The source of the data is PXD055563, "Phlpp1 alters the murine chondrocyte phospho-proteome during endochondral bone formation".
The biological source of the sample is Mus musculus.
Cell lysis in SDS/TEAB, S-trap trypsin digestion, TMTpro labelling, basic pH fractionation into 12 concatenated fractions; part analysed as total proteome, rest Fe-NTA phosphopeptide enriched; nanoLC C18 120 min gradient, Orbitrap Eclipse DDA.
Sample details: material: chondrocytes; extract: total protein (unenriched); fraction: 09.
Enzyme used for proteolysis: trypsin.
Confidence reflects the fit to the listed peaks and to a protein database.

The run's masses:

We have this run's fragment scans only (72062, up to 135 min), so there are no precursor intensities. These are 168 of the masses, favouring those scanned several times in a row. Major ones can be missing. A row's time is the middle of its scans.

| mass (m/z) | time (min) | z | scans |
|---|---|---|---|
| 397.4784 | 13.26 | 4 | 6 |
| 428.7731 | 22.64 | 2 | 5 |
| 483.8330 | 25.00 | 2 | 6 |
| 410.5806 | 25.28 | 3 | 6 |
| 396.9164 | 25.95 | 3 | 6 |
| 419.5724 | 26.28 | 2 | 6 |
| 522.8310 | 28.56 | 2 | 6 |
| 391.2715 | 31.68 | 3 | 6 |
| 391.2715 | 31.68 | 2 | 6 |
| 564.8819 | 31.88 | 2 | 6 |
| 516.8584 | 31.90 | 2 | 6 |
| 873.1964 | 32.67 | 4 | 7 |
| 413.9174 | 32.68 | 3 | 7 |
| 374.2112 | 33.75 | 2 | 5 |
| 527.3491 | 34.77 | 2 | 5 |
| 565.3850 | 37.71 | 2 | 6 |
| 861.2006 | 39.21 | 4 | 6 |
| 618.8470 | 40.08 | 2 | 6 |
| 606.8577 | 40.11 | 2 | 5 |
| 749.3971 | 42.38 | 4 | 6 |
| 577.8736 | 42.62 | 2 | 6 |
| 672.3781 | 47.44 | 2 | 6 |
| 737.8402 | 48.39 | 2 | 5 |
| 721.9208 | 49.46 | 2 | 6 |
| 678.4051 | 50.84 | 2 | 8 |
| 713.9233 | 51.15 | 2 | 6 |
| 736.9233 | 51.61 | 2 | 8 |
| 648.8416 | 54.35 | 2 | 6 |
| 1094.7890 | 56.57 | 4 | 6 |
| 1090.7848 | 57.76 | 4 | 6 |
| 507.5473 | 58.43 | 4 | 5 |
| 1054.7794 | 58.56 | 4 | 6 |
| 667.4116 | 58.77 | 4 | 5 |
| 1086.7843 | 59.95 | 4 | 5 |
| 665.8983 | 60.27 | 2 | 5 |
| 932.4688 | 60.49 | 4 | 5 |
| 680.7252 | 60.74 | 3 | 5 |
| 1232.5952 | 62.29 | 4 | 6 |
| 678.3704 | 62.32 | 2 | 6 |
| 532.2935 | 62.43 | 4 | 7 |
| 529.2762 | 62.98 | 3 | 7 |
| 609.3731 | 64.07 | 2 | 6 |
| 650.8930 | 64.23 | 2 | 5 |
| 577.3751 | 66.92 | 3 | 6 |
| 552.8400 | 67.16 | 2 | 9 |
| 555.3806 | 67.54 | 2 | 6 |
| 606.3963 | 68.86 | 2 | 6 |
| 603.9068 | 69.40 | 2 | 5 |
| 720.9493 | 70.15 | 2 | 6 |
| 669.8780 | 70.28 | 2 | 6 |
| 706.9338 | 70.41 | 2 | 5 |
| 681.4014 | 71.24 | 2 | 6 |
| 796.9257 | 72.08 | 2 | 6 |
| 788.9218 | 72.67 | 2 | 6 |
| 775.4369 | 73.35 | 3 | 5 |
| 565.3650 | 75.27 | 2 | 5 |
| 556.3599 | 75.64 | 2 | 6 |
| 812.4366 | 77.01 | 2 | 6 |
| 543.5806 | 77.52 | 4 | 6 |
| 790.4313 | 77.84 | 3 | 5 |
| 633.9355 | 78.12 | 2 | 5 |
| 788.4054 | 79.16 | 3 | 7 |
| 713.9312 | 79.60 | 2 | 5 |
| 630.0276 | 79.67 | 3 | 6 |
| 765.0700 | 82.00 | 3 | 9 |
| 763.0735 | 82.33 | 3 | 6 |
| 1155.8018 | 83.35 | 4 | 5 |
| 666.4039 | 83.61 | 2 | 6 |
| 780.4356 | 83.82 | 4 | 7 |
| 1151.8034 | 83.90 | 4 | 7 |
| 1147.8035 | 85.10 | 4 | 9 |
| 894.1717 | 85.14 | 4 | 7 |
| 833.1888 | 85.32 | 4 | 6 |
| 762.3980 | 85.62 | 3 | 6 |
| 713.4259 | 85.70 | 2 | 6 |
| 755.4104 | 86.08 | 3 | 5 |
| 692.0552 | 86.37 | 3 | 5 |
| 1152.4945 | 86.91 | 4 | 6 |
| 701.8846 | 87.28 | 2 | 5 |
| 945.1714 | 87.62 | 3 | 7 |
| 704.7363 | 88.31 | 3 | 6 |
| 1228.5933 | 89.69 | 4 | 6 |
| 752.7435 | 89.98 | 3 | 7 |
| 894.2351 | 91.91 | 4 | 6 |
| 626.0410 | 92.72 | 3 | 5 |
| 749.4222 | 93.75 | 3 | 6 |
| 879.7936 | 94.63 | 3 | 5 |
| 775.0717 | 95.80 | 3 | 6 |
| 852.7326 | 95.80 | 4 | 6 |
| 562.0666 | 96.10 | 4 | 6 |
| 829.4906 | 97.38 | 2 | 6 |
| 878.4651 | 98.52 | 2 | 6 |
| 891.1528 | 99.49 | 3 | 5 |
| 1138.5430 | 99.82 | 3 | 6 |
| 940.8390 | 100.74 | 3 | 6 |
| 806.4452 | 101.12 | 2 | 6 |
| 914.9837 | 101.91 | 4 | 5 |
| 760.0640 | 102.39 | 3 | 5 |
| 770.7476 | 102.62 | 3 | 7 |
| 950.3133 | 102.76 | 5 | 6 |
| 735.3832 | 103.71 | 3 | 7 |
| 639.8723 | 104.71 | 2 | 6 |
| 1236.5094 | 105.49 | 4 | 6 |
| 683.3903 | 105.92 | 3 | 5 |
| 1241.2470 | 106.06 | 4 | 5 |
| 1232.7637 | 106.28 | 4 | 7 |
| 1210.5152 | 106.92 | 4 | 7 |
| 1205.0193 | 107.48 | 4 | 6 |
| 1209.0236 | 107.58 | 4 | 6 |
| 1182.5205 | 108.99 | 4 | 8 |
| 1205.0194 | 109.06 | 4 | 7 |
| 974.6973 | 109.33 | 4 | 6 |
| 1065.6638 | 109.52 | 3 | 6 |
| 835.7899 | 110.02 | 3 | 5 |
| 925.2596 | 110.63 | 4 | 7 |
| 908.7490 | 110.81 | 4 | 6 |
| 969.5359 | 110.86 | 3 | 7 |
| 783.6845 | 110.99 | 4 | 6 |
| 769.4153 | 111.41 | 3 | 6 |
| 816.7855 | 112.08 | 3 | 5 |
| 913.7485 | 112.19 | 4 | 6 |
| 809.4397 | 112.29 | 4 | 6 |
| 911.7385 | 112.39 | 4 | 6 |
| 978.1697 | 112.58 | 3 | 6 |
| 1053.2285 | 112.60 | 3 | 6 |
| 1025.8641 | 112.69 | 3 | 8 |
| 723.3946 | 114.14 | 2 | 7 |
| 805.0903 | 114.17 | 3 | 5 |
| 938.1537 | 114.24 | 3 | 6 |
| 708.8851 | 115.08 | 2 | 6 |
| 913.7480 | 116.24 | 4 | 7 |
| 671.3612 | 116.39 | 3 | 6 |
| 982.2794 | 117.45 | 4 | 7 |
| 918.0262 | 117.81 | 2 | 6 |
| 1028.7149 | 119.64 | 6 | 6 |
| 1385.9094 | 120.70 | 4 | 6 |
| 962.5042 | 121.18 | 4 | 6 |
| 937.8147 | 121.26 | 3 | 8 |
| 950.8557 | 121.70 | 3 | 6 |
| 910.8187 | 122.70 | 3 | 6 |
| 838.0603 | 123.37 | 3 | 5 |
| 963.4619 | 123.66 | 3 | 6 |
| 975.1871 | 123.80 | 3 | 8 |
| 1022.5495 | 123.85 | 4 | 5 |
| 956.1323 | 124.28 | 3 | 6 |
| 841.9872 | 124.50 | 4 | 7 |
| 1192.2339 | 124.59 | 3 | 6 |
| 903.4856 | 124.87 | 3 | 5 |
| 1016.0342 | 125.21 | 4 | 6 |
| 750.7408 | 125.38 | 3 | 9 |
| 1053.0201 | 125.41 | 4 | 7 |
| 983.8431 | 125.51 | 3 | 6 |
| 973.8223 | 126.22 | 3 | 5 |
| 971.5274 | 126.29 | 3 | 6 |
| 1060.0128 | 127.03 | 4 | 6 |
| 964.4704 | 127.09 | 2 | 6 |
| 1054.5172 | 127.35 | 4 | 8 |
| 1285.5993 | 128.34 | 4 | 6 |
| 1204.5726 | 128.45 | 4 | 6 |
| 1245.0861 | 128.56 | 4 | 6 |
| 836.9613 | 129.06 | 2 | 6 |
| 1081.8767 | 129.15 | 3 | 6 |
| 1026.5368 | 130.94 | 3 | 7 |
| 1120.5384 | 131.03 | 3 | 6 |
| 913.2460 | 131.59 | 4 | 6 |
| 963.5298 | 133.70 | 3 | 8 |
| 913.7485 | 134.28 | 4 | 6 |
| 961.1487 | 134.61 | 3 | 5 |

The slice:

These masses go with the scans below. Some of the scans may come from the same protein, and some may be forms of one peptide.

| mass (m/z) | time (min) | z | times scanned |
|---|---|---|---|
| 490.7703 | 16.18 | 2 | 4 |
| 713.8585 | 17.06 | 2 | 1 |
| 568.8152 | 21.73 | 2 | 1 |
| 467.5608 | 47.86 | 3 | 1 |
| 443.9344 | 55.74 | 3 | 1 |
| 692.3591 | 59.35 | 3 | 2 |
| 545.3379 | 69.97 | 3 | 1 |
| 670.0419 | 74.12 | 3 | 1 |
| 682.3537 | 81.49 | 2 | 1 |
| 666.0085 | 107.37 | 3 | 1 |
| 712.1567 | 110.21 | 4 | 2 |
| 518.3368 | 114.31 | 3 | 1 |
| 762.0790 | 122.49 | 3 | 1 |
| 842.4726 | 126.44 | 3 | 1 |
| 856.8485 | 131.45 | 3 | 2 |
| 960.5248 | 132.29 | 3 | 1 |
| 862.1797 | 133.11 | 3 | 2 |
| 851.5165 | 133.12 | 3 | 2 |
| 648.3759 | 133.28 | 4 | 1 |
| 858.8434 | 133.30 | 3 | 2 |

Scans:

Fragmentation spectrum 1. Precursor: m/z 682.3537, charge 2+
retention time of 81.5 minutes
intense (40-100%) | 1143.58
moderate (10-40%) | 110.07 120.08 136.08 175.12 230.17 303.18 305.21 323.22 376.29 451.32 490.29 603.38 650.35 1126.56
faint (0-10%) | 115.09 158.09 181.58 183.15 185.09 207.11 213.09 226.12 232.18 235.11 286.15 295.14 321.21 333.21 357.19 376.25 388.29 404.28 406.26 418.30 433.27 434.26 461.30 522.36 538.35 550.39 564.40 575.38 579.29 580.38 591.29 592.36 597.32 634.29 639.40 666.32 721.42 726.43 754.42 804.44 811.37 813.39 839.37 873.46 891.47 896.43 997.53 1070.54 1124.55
Likeliest peptide: (+304.21)-VM(+15.99)FSFEAGR (99%)
Protein: Docking protein 1 (Dok1, P97465)
Labelled peaks: {"650.35": "precursor-CH4SO++", "305.21": "intact tag", "120.08": "F immonium", "376.29": "a1", "175.12": "y1", "303.18": "y3", "404.28": "b1", "896.43": "y8-CH4SO", "158.09": "y1-NH3", "813.39": "y7", "721.42": "b4-CH4SO", "579.29": "y5", "666.32": "y6", "997.53": "b6-CH4SO", "286.15": "y3-NH3"}

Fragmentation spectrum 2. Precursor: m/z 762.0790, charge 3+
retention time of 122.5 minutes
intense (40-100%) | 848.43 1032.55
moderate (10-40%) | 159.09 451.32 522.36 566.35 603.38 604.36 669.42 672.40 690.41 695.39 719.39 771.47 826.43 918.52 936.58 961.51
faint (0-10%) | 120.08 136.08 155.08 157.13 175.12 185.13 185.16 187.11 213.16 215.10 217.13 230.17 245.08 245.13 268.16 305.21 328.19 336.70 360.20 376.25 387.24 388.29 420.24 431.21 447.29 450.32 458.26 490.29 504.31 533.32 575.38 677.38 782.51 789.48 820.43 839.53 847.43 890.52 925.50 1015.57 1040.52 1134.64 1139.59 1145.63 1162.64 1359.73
Likeliest peptide: (+304.21)-DLADELALVDVMEDK(+304.21) (99%)
Protein: L-lactate dehydrogenase A chain (Ldha, P06151)
Labelled peaks: {"848.43": "b5", "1032.55": "b7", "961.51": "b6", "451.32": "y1", "719.39": "b4", "695.39": "y3", "826.43": "y4", "566.35": "y2", "604.36": "b3", "1040.52": "y6", "305.21": "intact tag", "245.08": "int DE", "533.32": "b2", "420.24": "b1", "1145.63": "b8", "925.50": "y5", "1359.73": "b10", "328.19": "int LVD", "185.13": "int LA", "187.11": "int VD-CO", "820.43": "a5", "185.16": "int LV-CO", "157.13": "int LA-CO", "215.10": "int VD", "1139.59": "y7", "213.16": "int LV", "677.38": "y3-H2O"}
Another precursor seems to contribute: (+304.21)-AAGVSVEPFWPGLFAK(+304.21), 3+, precursor 762.10. Ions: b2 447.29, b3 504.31, y2 522.36, b4 603.38, y3 669.42, b5 690.41, y4 782.51, b6 789.48, y5 839.53, b7 918.52, y6 936.58, b8 1015.57, b9 1162.64

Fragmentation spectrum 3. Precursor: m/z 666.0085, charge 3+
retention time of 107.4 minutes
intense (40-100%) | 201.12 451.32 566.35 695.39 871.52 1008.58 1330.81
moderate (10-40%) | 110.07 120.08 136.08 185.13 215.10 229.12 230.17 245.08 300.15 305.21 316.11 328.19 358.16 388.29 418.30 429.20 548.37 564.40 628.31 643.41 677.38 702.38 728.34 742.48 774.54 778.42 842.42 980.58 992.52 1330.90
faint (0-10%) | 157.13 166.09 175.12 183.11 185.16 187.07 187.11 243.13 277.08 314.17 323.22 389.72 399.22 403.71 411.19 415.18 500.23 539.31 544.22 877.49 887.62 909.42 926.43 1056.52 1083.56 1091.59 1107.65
Against scan 2, the neutral mass is about 288.21 Da lighter. Shared peaks include that scan's y1, y2 and y3.
Likeliest peptide: DLADELALVDVM(+15.99)EDK(+304.21) (99%)
Protein: L-lactate dehydrogenase A chain (Ldha, P06151)
Labelled peaks: {"451.32": "y1", "201.12": "a2", "695.39": "y3", "566.35": "y2", "229.12": "b2", "305.21": "intact tag", "842.42": "y4", "778.42": "y4-CH4SO", "429.20": "int LADE", "358.16": "int DEL", "992.52": "y6-CH4SO", "300.15": "b3", "677.38": "y3-H2O", "316.11": "int ADE", "728.34": "b7", "328.19": "int LVD", "415.18": "b4", "1056.52": "y6", "544.22": "b5", "314.17": "int ELA", "877.49": "y5-CH4SO", "399.22": "int ALVD", "1091.59": "y7-CH4SO"}

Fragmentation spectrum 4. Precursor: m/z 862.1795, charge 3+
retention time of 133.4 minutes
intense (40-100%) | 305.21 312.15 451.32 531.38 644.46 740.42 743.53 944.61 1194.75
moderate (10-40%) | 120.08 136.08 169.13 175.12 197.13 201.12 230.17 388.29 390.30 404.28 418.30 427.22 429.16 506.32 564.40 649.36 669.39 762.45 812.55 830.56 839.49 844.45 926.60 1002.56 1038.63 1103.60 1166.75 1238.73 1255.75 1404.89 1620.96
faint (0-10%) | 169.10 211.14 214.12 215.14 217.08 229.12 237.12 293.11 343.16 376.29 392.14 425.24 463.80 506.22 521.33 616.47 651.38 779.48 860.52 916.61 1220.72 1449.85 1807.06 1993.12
Likeliest peptide: (+304.21)-LLIVSNPVDILTYVAW(+31.99)K(+304.21) (90%)
Protein: L-lactate dehydrogenase A chain (Ldha, P06151)
Labelled peaks: {"644.46": "b3", "944.61": "b6", "312.15": "int PVD", "451.32": "y1", "743.53": "b4", "531.38": "b2", "740.42": "y3", "305.21": "intact tag", "926.60": "b6-H2O", "136.08": "Y immonium", "830.56": "b5", "1238.73": "b9-NH3", "812.55": "b5-H2O", "669.39": "y2", "418.30": "b1", "839.49": "y4", "169.13": "int PV-CO", "1255.75": "b9", "1002.56": "y5", "1103.60": "y6", "197.13": "int PV", "201.12": "int DI-CO", "390.30": "a1", "229.12": "int DI", "215.14": "int LT", "651.38": "y2-H2O", "916.61": "a6", "425.24": "int PVDI", "616.47": "a3"}

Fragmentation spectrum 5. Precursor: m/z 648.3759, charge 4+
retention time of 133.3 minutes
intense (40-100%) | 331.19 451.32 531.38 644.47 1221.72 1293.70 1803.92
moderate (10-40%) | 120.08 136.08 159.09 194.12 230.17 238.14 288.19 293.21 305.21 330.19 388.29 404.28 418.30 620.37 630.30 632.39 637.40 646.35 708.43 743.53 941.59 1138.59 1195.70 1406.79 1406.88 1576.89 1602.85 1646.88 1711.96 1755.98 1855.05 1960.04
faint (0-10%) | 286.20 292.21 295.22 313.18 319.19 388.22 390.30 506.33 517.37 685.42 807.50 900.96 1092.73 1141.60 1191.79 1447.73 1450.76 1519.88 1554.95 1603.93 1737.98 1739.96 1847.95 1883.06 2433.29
Compared with scan 4, this peptide measures about 5.96 Da heavier. The peaks in common include scan 4's b1, b2, b3, b4 and y1.
Likeliest peptide: (+304.21)-LLIVSNPVDILTYVAWK(+304.21) and a calcium ion in place of two protons (+37.947 Da), position not fixed by the fragments (90%)
Protein: L-lactate dehydrogenase A chain (Ldha, P06151)
Labelled peaks: {"1293.70": "b9", "451.32": "y1", "531.38": "b2", "644.47": "b3", "418.30": "b1", "637.40": "y2", "708.43": "y3", "136.08": "Y immonium", "1646.88": "y11", "305.21": "intact tag", "1855.05": "a14", "159.09": "W immonium", "620.37": "y2-NH3", "1406.79": "b10", "743.53": "b4", "1519.88": "b11", "1883.06": "b14", "1847.95": "y13", "390.30": "a1", "1450.76": "y9", "807.50": "y4"}

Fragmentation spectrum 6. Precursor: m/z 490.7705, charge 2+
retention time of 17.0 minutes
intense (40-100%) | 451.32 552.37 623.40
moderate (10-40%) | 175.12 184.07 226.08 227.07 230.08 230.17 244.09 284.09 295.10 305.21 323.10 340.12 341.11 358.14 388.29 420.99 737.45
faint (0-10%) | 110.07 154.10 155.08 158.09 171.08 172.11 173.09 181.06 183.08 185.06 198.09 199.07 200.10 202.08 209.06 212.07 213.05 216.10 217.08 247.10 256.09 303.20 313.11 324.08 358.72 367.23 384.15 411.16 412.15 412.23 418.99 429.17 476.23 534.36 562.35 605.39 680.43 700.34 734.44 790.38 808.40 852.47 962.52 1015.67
Likeliest peptide: QDGGATK(+304.21) (99%)
Protein: Ribosome quality control complex subunit TCF25 (Tcf25, Q8R3L2)
Labelled peaks: {"552.37": "y2", "451.32": "y1", "623.40": "y3", "341.11": "b4-NH3", "230.08": "int DGG", "358.14": "b4", "227.07": "b2-NH3", "305.21": "intact tag", "284.09": "b3-NH3", "244.09": "b2", "226.08": "b2-H2O", "737.45": "y5", "340.12": "b4-H2O", "605.39": "y3-H2O", "155.08": "int AT-H2O", "534.36": "y2-H2O", "216.10": "a2", "680.43": "y4", "429.17": "b5", "852.47": "y6", "412.15": "b5-NH3", "411.16": "b5-H2O", "173.09": "int AT"}

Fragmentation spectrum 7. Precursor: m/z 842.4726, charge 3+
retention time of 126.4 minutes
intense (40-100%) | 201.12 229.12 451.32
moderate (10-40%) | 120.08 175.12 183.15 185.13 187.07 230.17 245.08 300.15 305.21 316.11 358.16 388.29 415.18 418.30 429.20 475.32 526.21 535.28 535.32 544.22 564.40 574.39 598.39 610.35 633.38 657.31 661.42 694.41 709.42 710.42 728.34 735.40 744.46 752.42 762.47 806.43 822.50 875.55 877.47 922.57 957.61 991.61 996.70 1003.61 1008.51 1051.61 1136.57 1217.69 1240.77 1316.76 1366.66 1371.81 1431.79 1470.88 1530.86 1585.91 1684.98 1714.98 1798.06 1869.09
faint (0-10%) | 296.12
Relative to scan 3, the neutral mass is about 529.39 Da heavier. Shared peaks include that scan's b2, b3, b4, b5, b7 and y1. Shifted by that mass: scan 3's y4 to 1371.81 (y6 here), y6 to 1585.91 (y8 here).
Likeliest peptide: DLADELALVDVMEDK(+304.21)LK(+304.21) (99%)
Protein: L-lactate dehydrogenase A chain (Ldha, P06151)
Labelled peaks: {"451.32": "y1", "201.12": "a2", "229.12": "b2", "1585.91": "y8", "305.21": "intact tag", "245.08": "int DE", "1371.81": "y6", "300.15": "b3", "996.70": "y3", "564.40": "y2", "429.20": "int LADE", "316.11": "int ADE", "358.16": "int DEL", "1240.77": "y5", "1684.98": "y9", "544.22": "b5", "415.18": "b4", "1470.88": "y7", "185.13": "int LA", "1869.09": "y11", "187.07": "int AD", "728.34": "b7", "1136.57": "b11-H2O", "657.31": "b6", "1798.06": "y10", "661.42": "int DK(+304.21)L", "526.21": "b5-H2O"}

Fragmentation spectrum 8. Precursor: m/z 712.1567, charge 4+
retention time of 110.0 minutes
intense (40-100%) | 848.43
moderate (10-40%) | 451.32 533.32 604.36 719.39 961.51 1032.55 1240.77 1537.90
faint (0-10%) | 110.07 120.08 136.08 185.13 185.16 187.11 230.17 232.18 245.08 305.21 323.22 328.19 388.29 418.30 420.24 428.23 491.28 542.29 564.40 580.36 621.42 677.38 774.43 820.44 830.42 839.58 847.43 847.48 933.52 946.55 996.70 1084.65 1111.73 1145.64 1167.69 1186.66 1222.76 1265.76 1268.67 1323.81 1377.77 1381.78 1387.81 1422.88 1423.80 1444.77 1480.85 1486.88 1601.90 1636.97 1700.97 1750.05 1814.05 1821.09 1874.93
Relative to scan 7, the neutral mass is about 320.20 Da heavier. The peaks in common include scan 7's y1, y2, y3 and y5.
Likeliest peptide: (+304.21)-DLADELALVDVM(+15.99)EDK(+304.21)LK(+304.21) (99%)
Protein: L-lactate dehydrogenase A chain (Ldha, P06151)
Labelled peaks: {"848.43": "b5", "719.39": "b4", "1032.55": "b7", "961.51": "b6", "451.32": "y1", "604.36": "b3", "1537.90": "y8-CH4SO", "1240.77": "y5", "533.32": "b2", "564.40": "y2", "1636.97": "y9-CH4SO", "996.70": "y3", "1601.90": "y8", "1323.81": "y6-CH4SO", "245.08": "int DE", "1387.81": "y6", "420.24": "b1", "305.21": "intact tag", "1111.73": "y4", "1422.88": "y7-CH4SO", "1486.88": "y7", "820.44": "a5", "1700.97": "y9", "1750.05": "y10-CH4SO", "1145.64": "b8", "328.19": "int LVD", "677.38": "int EDK(+304.21)", "830.42": "b5-H2O", "185.13": "int LA", "933.52": "a6", "1821.09": "y11-CH4SO", "1814.05": "y10", "1222.76": "y5-H2O"}

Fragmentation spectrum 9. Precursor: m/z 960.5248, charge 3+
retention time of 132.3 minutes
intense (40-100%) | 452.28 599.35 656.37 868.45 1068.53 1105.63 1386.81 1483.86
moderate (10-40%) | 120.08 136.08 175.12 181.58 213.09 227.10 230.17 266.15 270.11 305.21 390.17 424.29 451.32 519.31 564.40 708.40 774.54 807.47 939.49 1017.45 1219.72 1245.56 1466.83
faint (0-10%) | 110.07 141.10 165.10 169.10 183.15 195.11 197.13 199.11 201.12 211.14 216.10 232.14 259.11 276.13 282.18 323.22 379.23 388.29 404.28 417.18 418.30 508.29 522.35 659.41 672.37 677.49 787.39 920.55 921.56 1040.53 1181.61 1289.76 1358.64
Likeliest peptide: (+304.21)-FFGPDAEISQPPALGQLVSLYLGR (99%)
Protein: Ribosome quality control complex subunit TCF25 (Tcf25, Q8R3L2)
Labelled peaks: {"1483.86": "y14", "868.45": "b5", "452.28": "b1", "656.37": "b3", "1068.53": "b7", "1386.81": "y13", "1105.63": "y10", "599.35": "b2", "120.08": "F immonium", "939.49": "b6", "305.21": "intact tag", "213.09": "int PD", "136.08": "Y immonium", "708.40": "y6", "266.15": "int PPA", "807.47": "y7", "1466.83": "y14-NH3", "270.11": "int GPD", "175.12": "y1", "424.29": "a1", "1289.76": "y12", "379.23": "int PPAL", "1181.61": "b8", "169.10": "int PA", "417.18": "int FGPD", "1040.53": "a7", "232.14": "y2", "921.56": "y8 13C", "508.29": "y4", "195.11": "int PP", "216.10": "int SQ", "201.12": "int IS", "920.55": "y8", "282.18": "int PAL", "141.10": "int PA-CO"}
Another precursor seems to contribute: (+304.21)-FGYDDDLDLTPEYLFPLLK(+304.21), 3+, precursor 961.52. Ions: y1 451.32, y2 564.40, b3 672.37, y3 677.49, y4 774.54, b4 787.39, b6 1017.45, b8 1245.56, b9 1358.64

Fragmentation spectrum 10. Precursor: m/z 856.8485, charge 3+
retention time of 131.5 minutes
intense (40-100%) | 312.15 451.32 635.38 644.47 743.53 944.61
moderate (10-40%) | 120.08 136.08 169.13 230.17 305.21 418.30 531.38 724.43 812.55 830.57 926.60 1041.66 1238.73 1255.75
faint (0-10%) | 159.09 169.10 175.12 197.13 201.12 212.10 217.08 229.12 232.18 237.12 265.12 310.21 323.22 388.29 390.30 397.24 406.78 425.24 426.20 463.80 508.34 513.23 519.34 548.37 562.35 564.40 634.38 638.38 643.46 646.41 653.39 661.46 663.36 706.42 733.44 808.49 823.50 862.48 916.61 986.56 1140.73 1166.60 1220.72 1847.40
Relative to scan 4, this peptide measures about 15.99 Da lighter. Recurring here: that scan's b1, b2, b3, b4, b5, b6, b9 and y1. Shifted by that mass: that scan's y2 to 653.39, y3 to 724.43, y4 to 823.50, y5 to 986.56.
Likeliest peptide: (+304.21)-LLIVSNPVDILTYVAW(+15.99)K(+304.21) (90%)
Protein: L-lactate dehydrogenase A chain (Ldha, P06151)
Labelled peaks: {"635.38": "y2-H2O", "944.61": "b6", "312.15": "int PVD", "644.47": "b3", "743.53": "b4", "451.32": "y1", "531.38": "b2", "926.60": "b6-H2O", "418.30": "b1", "1255.75": "b9", "830.57": "b5", "1238.73": "b9-NH3", "812.55": "b5-H2O", "724.43": "y3", "305.21": "intact tag", "136.08": "Y immonium", "169.13": "int PV-CO", "1041.66": "b7", "426.20": "int NPVD", "823.50": "y4", "706.42": "y3-H2O", "916.61": "a6", "197.13": "int PV", "201.12": "int DI-CO", "159.09": "W immonium", "390.30": "a1", "653.39": "y2", "986.56": "y5", "425.24": "int PVDI", "229.12": "int DI", "1140.73": "b8", "265.12": "int TY", "212.10": "int NP", "237.12": "int TY-CO"}

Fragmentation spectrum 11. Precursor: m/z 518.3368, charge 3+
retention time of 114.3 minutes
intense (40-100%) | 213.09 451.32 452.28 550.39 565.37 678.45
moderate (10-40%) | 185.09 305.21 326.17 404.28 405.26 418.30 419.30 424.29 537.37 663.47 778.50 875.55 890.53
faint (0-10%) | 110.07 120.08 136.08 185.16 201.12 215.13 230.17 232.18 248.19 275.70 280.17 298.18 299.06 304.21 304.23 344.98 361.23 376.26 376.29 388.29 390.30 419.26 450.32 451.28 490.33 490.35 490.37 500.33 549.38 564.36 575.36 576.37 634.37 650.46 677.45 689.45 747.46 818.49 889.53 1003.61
Likeliest peptide: (+304.21)-FIIPDIVK(+304.21) (99%)
Protein: L-lactate dehydrogenase A chain (Ldha, P06151) (or a close relative)
Labelled peaks: {"565.37": "b2", "451.32": "y1", "452.28": "b1", "678.45": "b3", "550.39": "y2", "213.09": "int PD", "890.53": "b5", "326.17": "int IPD", "663.47": "y3", "537.37": "a2", "305.21": "intact tag", "778.50": "y4", "875.55": "y5", "424.29": "a1", "185.09": "int PD-CO", "650.46": "a3", "120.08": "F immonium", "1003.61": "b6", "275.70": "y2++"}

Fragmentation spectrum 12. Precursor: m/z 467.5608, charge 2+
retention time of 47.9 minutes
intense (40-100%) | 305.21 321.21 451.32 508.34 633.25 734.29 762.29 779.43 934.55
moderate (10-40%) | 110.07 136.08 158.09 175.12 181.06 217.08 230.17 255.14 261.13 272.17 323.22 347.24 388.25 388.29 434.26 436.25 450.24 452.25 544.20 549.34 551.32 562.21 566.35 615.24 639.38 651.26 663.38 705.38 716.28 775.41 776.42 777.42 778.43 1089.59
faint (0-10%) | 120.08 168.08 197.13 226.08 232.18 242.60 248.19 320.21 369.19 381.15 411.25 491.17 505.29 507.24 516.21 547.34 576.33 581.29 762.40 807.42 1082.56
Likeliest peptide: no confident match

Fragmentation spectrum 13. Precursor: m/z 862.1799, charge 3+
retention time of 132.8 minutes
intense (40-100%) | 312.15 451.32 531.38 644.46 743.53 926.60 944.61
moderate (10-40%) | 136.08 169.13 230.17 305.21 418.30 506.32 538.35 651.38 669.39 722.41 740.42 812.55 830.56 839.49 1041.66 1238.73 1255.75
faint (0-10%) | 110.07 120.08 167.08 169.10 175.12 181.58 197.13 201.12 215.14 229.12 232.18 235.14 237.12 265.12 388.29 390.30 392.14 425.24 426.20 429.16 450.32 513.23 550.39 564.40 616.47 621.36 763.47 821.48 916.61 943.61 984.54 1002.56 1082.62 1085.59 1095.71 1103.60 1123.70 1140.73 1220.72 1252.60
Same precursor as scan 4. Shared peaks include scan 4's b6, b9, y1, y2, y3, y4, y5 and y6.
Likeliest peptide: (+304.21)-LLIVSNPVDILTYVAW(+31.99)K(+304.21) (90%)
Protein: L-lactate dehydrogenase A chain (Ldha, P06151)
Labelled peaks: {"451.32": "y1", "944.61": "b6", "644.46": "b3", "743.53": "b4", "312.15": "int PVD", "531.38": "b2", "926.60": "b6-H2O", "830.56": "b5", "812.55": "b5-H2O", "740.42": "y3", "418.30": "b1", "1238.73": "b9-NH3", "1255.75": "b9", "651.38": "y2-H2O", "669.39": "y2", "839.49": "y4", "1041.66": "b7", "305.21": "intact tag", "169.13": "int PV-CO", "136.08": "Y immonium", "722.41": "y3-H2O", "197.13": "int PV", "1002.56": "y5", "425.24": "int PVDI", "916.61": "a6", "426.20": "int NPVD", "1103.60": "y6", "201.12": "int DI-CO", "215.14": "int LT", "265.12": "int TY", "390.30": "a1", "616.47": "a3", "237.12": "int TY-CO", "1123.70": "b8-NH3", "1140.73": "b8", "229.12": "int DI", "821.48": "y4-H2O", "1085.59": "y6-H2O"}

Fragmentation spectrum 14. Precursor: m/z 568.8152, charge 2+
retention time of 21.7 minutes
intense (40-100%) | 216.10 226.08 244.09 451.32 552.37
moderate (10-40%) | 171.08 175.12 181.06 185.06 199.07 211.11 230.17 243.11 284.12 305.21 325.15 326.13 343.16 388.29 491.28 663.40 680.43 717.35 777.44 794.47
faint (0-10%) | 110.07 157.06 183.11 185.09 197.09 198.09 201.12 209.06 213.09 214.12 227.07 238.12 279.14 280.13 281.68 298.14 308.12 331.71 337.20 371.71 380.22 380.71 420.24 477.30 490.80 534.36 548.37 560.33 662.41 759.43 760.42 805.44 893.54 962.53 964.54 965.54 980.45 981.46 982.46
Likeliest peptide: NEVNQTK(+304.21) (99%)
Protein: tRNA-specific adenosine deaminase 2 (Adat2, Q6P6J0)
Labelled peaks: {"244.09": "b2", "451.32": "y1", "216.10": "a2", "552.37": "y2", "226.08": "b2-H2O", "343.16": "b3", "794.47": "y4", "305.21": "intact tag", "663.40": "y3-NH3", "680.43": "y3", "326.13": "b3-NH3", "325.15": "b3-H2O", "243.11": "int NQ", "777.44": "y4-NH3", "214.12": "int VN", "662.41": "y3-H2O", "227.07": "b2-NH3", "534.36": "y2-H2O", "893.54": "y5"}

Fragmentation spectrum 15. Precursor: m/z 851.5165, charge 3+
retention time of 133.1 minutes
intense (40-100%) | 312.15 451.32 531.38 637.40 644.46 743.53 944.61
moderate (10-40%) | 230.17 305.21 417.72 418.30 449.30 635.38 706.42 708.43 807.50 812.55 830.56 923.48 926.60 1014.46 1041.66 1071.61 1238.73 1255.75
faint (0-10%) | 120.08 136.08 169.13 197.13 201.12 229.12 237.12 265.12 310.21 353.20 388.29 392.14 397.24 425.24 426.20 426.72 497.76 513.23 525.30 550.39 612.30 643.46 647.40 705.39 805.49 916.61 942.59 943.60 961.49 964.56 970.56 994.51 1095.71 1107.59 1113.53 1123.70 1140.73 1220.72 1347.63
Against scan 10, the neutral mass is about 16.00 Da lighter. Shared peaks include scan 10's b3, b4, b5, b6, b7, b8, b9 and y1. Shifted by that mass: scan 10's y2 to 637.40, y3 to 708.43, y4 to 807.50, y5 to 970.56.
Likeliest peptide: (+304.21)-LLIVSNPVDILTYVAWK(+304.21) (99%)
Protein: L-lactate dehydrogenase A chain (Ldha, P06151)
Labelled peaks: {"944.61": "b6", "644.46": "b3", "312.15": "int PVD", "743.53": "b4", "451.32": "y1", "637.40": "y2", "531.38": "b2", "830.56": "b5", "708.43": "y3", "926.60": "b6-H2O", "1238.73": "b9-NH3", "812.55": "b5-H2O", "1255.75": "b9", "418.30": "b1", "807.50": "y4", "305.21": "intact tag", "1071.61": "y6", "1041.66": "b7", "169.13": "int PV-CO", "1140.73": "b8", "425.24": "int PVDI", "136.08": "Y immonium", "197.13": "int PV", "916.61": "a6", "426.20": "int NPVD", "970.56": "y5", "237.12": "int TY-CO", "1123.70": "b8-NH3", "201.12": "int DI-CO", "229.12": "int DI", "265.12": "int TY"}

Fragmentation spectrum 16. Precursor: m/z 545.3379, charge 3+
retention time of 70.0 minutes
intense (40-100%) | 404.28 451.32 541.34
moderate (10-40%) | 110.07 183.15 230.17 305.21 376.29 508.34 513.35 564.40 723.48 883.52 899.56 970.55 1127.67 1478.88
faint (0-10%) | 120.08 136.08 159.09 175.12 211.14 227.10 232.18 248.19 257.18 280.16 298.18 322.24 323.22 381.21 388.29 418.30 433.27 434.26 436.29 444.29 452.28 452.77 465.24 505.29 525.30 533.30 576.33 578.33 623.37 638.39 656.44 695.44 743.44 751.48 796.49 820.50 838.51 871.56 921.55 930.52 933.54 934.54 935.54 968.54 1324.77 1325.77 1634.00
Likeliest peptide: (+304.21)-VHPISTMIK(+304.21) (99%)
Protein: L-lactate dehydrogenase A chain (Ldha, P06151)
Labelled peaks: {"541.34": "b2", "404.28": "b1", "451.32": "y1", "723.48": "a4", "183.15": "int PI-CO", "110.07": "H immonium", "564.40": "y2", "305.21": "intact tag", "513.35": "a2", "376.29": "a1", "883.52": "y5", "695.44": "y3", "751.48": "b4", "211.14": "int PI", "820.50": "b5-H2O", "638.39": "b3", "921.55": "b6-H2O", "796.49": "y4", "838.51": "b5", "298.18": "int PIS", "280.16": "int PIS-H2O"}

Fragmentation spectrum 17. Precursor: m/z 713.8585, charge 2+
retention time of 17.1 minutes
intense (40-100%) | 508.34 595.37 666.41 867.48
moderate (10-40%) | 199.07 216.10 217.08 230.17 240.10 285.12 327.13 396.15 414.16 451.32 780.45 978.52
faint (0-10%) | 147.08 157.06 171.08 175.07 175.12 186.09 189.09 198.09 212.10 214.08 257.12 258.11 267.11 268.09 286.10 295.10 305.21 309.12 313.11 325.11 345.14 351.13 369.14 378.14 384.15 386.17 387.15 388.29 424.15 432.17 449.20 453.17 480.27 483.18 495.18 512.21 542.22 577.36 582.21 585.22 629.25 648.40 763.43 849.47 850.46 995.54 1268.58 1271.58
Likeliest peptide: AGSSEQSNASGK(+304.21) (99%)
Protein: Ribosome quality control complex subunit TCF25 (Tcf25, Q8R3L2)
Labelled peaks: {"595.37": "y3", "508.34": "y2", "867.48": "y6", "666.41": "y4", "780.45": "y5", "451.32": "y1", "414.16": "b5-H2O", "327.13": "int SEQ-H2O", "240.10": "int EQ-H2O", "199.07": "int SE-H2O", "216.10": "b3", "285.12": "b4-H2O", "217.08": "int SE", "978.52": "y7-NH3", "850.46": "y6-NH3", "198.09": "b3-H2O", "258.11": "int EQ", "995.54": "y7", "345.14": "int SEQ", "432.17": "b5", "305.21": "intact tag", "577.36": "y3-H2O", "157.06": "int SS-H2O", "763.43": "y5-NH3", "849.47": "y6-H2O", "648.40": "y4-H2O", "542.22": "b6-H2O", "189.09": "int SE-CO", "147.08": "int SS-CO", "186.09": "int NA", "629.25": "b7-H2O", "175.07": "int SS"}

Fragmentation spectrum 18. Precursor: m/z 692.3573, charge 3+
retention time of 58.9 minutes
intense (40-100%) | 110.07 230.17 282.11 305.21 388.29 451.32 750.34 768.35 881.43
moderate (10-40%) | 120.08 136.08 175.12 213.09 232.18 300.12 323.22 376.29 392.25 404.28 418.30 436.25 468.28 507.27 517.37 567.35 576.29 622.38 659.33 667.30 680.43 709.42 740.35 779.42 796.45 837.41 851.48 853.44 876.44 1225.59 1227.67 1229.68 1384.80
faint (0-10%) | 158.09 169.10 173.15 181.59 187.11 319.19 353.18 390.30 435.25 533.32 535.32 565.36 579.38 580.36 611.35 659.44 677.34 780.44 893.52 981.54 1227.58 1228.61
Likeliest peptide: (+304.21)-SDC(+57.02)TLPDSVSSGNK(+304.21) (99%)
Protein: Ribosome quality control complex subunit TCF25 (Tcf25, Q8R3L2)
Labelled peaks: {"451.32": "y1", "768.35": "b4", "305.21": "intact tag", "881.43": "b5", "282.11": "int PDS-H2O", "750.34": "b4-H2O", "300.12": "int PDS", "853.44": "a5", "507.27": "b2", "667.30": "b3", "796.45": "y5", "740.35": "a4", "622.38": "y3", "709.42": "y4", "779.42": "y5-NH3", "392.25": "b1", "565.36": "y2"}

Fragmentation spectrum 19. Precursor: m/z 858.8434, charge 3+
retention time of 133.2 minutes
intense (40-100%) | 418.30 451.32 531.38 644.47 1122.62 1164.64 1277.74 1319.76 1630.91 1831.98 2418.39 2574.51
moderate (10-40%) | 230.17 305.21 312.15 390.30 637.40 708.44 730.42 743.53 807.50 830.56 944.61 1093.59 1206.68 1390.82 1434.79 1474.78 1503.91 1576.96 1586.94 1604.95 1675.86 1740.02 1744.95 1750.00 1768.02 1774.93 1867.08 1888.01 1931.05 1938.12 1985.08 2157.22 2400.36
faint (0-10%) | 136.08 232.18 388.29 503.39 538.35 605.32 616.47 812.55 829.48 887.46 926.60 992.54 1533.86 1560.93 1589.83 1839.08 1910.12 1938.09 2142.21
Against scan 15, the neutral mass is about 21.98 Da heavier. The peaks in common include scan 15's b3, b4, b5, b6, y1, y2, y3 and y4. Moved by the same mass: that scan's b9 to 1277.74.
Likeliest peptide: (+304.21)-LLIVSNPVDILTYVAWK(+304.21) + a sodium ion in place of a proton (+21.982 Da) (site open) (90%)
Protein: L-lactate dehydrogenase A chain (Ldha, P06151)
Labelled peaks: {"1277.74": "b9", "531.38": "b2", "418.30": "b1", "644.47": "b3", "1630.91": "y11", "2574.51": "precursor", "451.32": "y1", "1831.98": "y13", "305.21": "intact tag", "390.30": "a1", "637.40": "y2", "1931.05": "y14", "743.53": "b4", "708.44": "y3", "1604.95": "b12", "1434.79": "y9", "1586.94": "b12-H2O", "1768.02": "b13", "944.61": "b6", "1503.91": "b11", "1740.02": "a13", "1938.12": "b15", "1744.95": "y12", "1390.82": "b10", "830.56": "b5", "1750.00": "b13-H2O", "1576.96": "a12", "2157.22": "y16", "1867.08": "b14", "807.50": "y4", "1839.08": "a14", "136.08": "Y immonium", "616.47": "a3", "926.60": "b6-H2O", "1533.86": "y10", "812.55": "b5-H2O", "1910.12": "a15", "503.39": "a2"}

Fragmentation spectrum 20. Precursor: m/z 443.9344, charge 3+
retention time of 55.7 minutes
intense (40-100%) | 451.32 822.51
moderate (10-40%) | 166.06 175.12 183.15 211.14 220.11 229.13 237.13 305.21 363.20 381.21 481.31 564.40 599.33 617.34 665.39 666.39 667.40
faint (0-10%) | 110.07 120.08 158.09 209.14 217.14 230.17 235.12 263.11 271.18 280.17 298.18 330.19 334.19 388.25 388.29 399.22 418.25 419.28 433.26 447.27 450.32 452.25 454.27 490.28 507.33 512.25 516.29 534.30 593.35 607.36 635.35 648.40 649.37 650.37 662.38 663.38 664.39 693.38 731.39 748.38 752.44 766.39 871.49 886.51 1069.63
Relative to scan 16, the neutral mass is about 304.21 Da lighter. Shared peaks include scan 16's y1 and y2. Shifted by that mass: scan 16's b2 to 237.13, b3 to 334.19, b4 to 447.27, b5 to 534.30.
Likeliest peptide: VHPISTMIK(+304.21) (99%)
Protein: L-lactate dehydrogenase A chain (Ldha, P06151)
Labelled peaks: {"451.32": "y1", "237.13": "b2", "564.40": "y2", "617.34": "b6-H2O", "305.21": "intact tag", "110.07": "H immonium", "399.22": "int PIST", "447.27": "b4", "298.18": "int PIS", "280.17": "int PIS-H2O", "635.35": "b6", "209.14": "a2", "516.29": "b5-H2O", "748.38": "b7-H2O", "334.19": "b3", "433.26": "y5-H2O++", "419.28": "a4", "534.30": "b5", "607.36": "a6", "766.39": "b7"}

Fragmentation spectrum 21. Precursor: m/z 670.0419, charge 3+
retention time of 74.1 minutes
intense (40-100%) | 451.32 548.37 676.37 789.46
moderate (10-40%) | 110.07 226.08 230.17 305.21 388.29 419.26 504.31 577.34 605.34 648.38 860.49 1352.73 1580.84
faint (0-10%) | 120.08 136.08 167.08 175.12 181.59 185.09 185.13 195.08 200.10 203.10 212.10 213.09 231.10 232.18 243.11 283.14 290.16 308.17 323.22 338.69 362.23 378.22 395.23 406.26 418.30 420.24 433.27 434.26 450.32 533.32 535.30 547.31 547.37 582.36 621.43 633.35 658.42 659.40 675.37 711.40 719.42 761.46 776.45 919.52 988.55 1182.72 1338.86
Likeliest peptide: (+304.21)-GGWALAQTENQPK(+304.21) (99%)
Protein: Docking protein 1 (Dok1, P97465)
Labelled peaks: {"676.37": "b4", "548.37": "y2", "451.32": "y1", "789.46": "b5", "605.34": "b3", "305.21": "intact tag", "860.49": "b6", "577.34": "a3", "419.26": "b2", "648.38": "a4", "200.10": "int AQ", "362.23": "b1", "761.46": "a5", "231.10": "int TE", "213.09": "int TE-H2O", "203.10": "int TE-CO", "988.55": "b7", "659.40": "y3-NH3", "185.13": "int AL", "243.11": "int NQ", "658.42": "y3-H2O", "919.52": "y5"}

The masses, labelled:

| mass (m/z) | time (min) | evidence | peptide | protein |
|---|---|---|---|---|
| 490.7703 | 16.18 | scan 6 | QDGGATK(+304.21) | Tcf25 |
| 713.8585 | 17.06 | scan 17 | AGSSEQSNASGK(+304.21) | Tcf25 |
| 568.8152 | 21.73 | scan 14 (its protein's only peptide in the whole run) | NEVNQTK(+304.21) | Adat2 (rests on one peptide) |
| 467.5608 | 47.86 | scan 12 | unassigned | - |
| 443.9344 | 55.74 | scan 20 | VHPISTMIK(+304.21) | Ldha |
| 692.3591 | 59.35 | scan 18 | (+304.21)-SDC(+57.02)TLPDSVSSGNK(+304.21) | Tcf25 |
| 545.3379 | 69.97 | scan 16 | (+304.21)-VHPISTMIK(+304.21) | Ldha |
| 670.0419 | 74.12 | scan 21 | (+304.21)-GGWALAQTENQPK(+304.21) | Dok1 |
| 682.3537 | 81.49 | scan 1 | (+304.21)-VM(+15.99)FSFEAGR | Dok1 |
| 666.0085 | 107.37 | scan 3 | DLADELALVDVM(+15.99)EDK(+304.21) | Ldha |
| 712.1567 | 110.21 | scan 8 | (+304.21)-DLADELALVDVM(+15.99)EDK(+304.21)LK(+304.21) | Ldha |
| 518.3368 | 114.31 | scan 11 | (+304.21)-FIIPDIVK(+304.21) | Ldha (or a close relative) |
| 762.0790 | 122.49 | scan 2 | (+304.21)-DLADELALVDVMEDK(+304.21) | Ldha |
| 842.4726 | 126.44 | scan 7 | DLADELALVDVMEDK(+304.21)LK(+304.21) | Ldha |
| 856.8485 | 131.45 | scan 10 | (+304.21)-LLIVSNPVDILTYVAW(+15.99)K(+304.21) | Ldha |
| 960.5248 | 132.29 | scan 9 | (+304.21)-FFGPDAEISQPPALGQLVSLYLGR | Tcf25 |
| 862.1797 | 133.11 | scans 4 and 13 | (+304.21)-LLIVSNPVDILTYVAW(+31.99)K(+304.21) | Ldha |
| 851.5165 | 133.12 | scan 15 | (+304.21)-LLIVSNPVDILTYVAWK(+304.21) | Ldha |
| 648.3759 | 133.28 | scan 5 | (+304.21)-LLIVSNPVDILTYVAWK(+304.21) + a calcium ion in place of two protons (+37.947 Da) (site open) | Ldha |
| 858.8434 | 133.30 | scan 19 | (+304.21)-LLIVSNPVDILTYVAWK(+304.21) and a sodium ion in place of a proton (+21.982 Da), position not fixed by the fragments | Ldha |

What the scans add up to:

- Scans 1 and 21: 2 peptides of Docking protein 1 (Dok1, P97465). These scans cover residues 122-134 and 214-222 of its 482 residues.
- Scans 2, 3, 4, 5, 7, 8, 10, 11, 13, 15, 16, 19 and 20: 5 peptides of L-lactate dehydrogenase A chain (Ldha, P06151). These scans cover residues 43-59, 119-126, 133-149 and 270-278 of its 332 residues. 1 of the peptides could also come from a close relative.
- Scans 6, 9, 17 and 18: 4 peptides of Ribosome quality control complex subunit TCF25 (Tcf25, Q8R3L2). These scans cover residues 81-94, 106-124 and 482-505 of its 676 residues.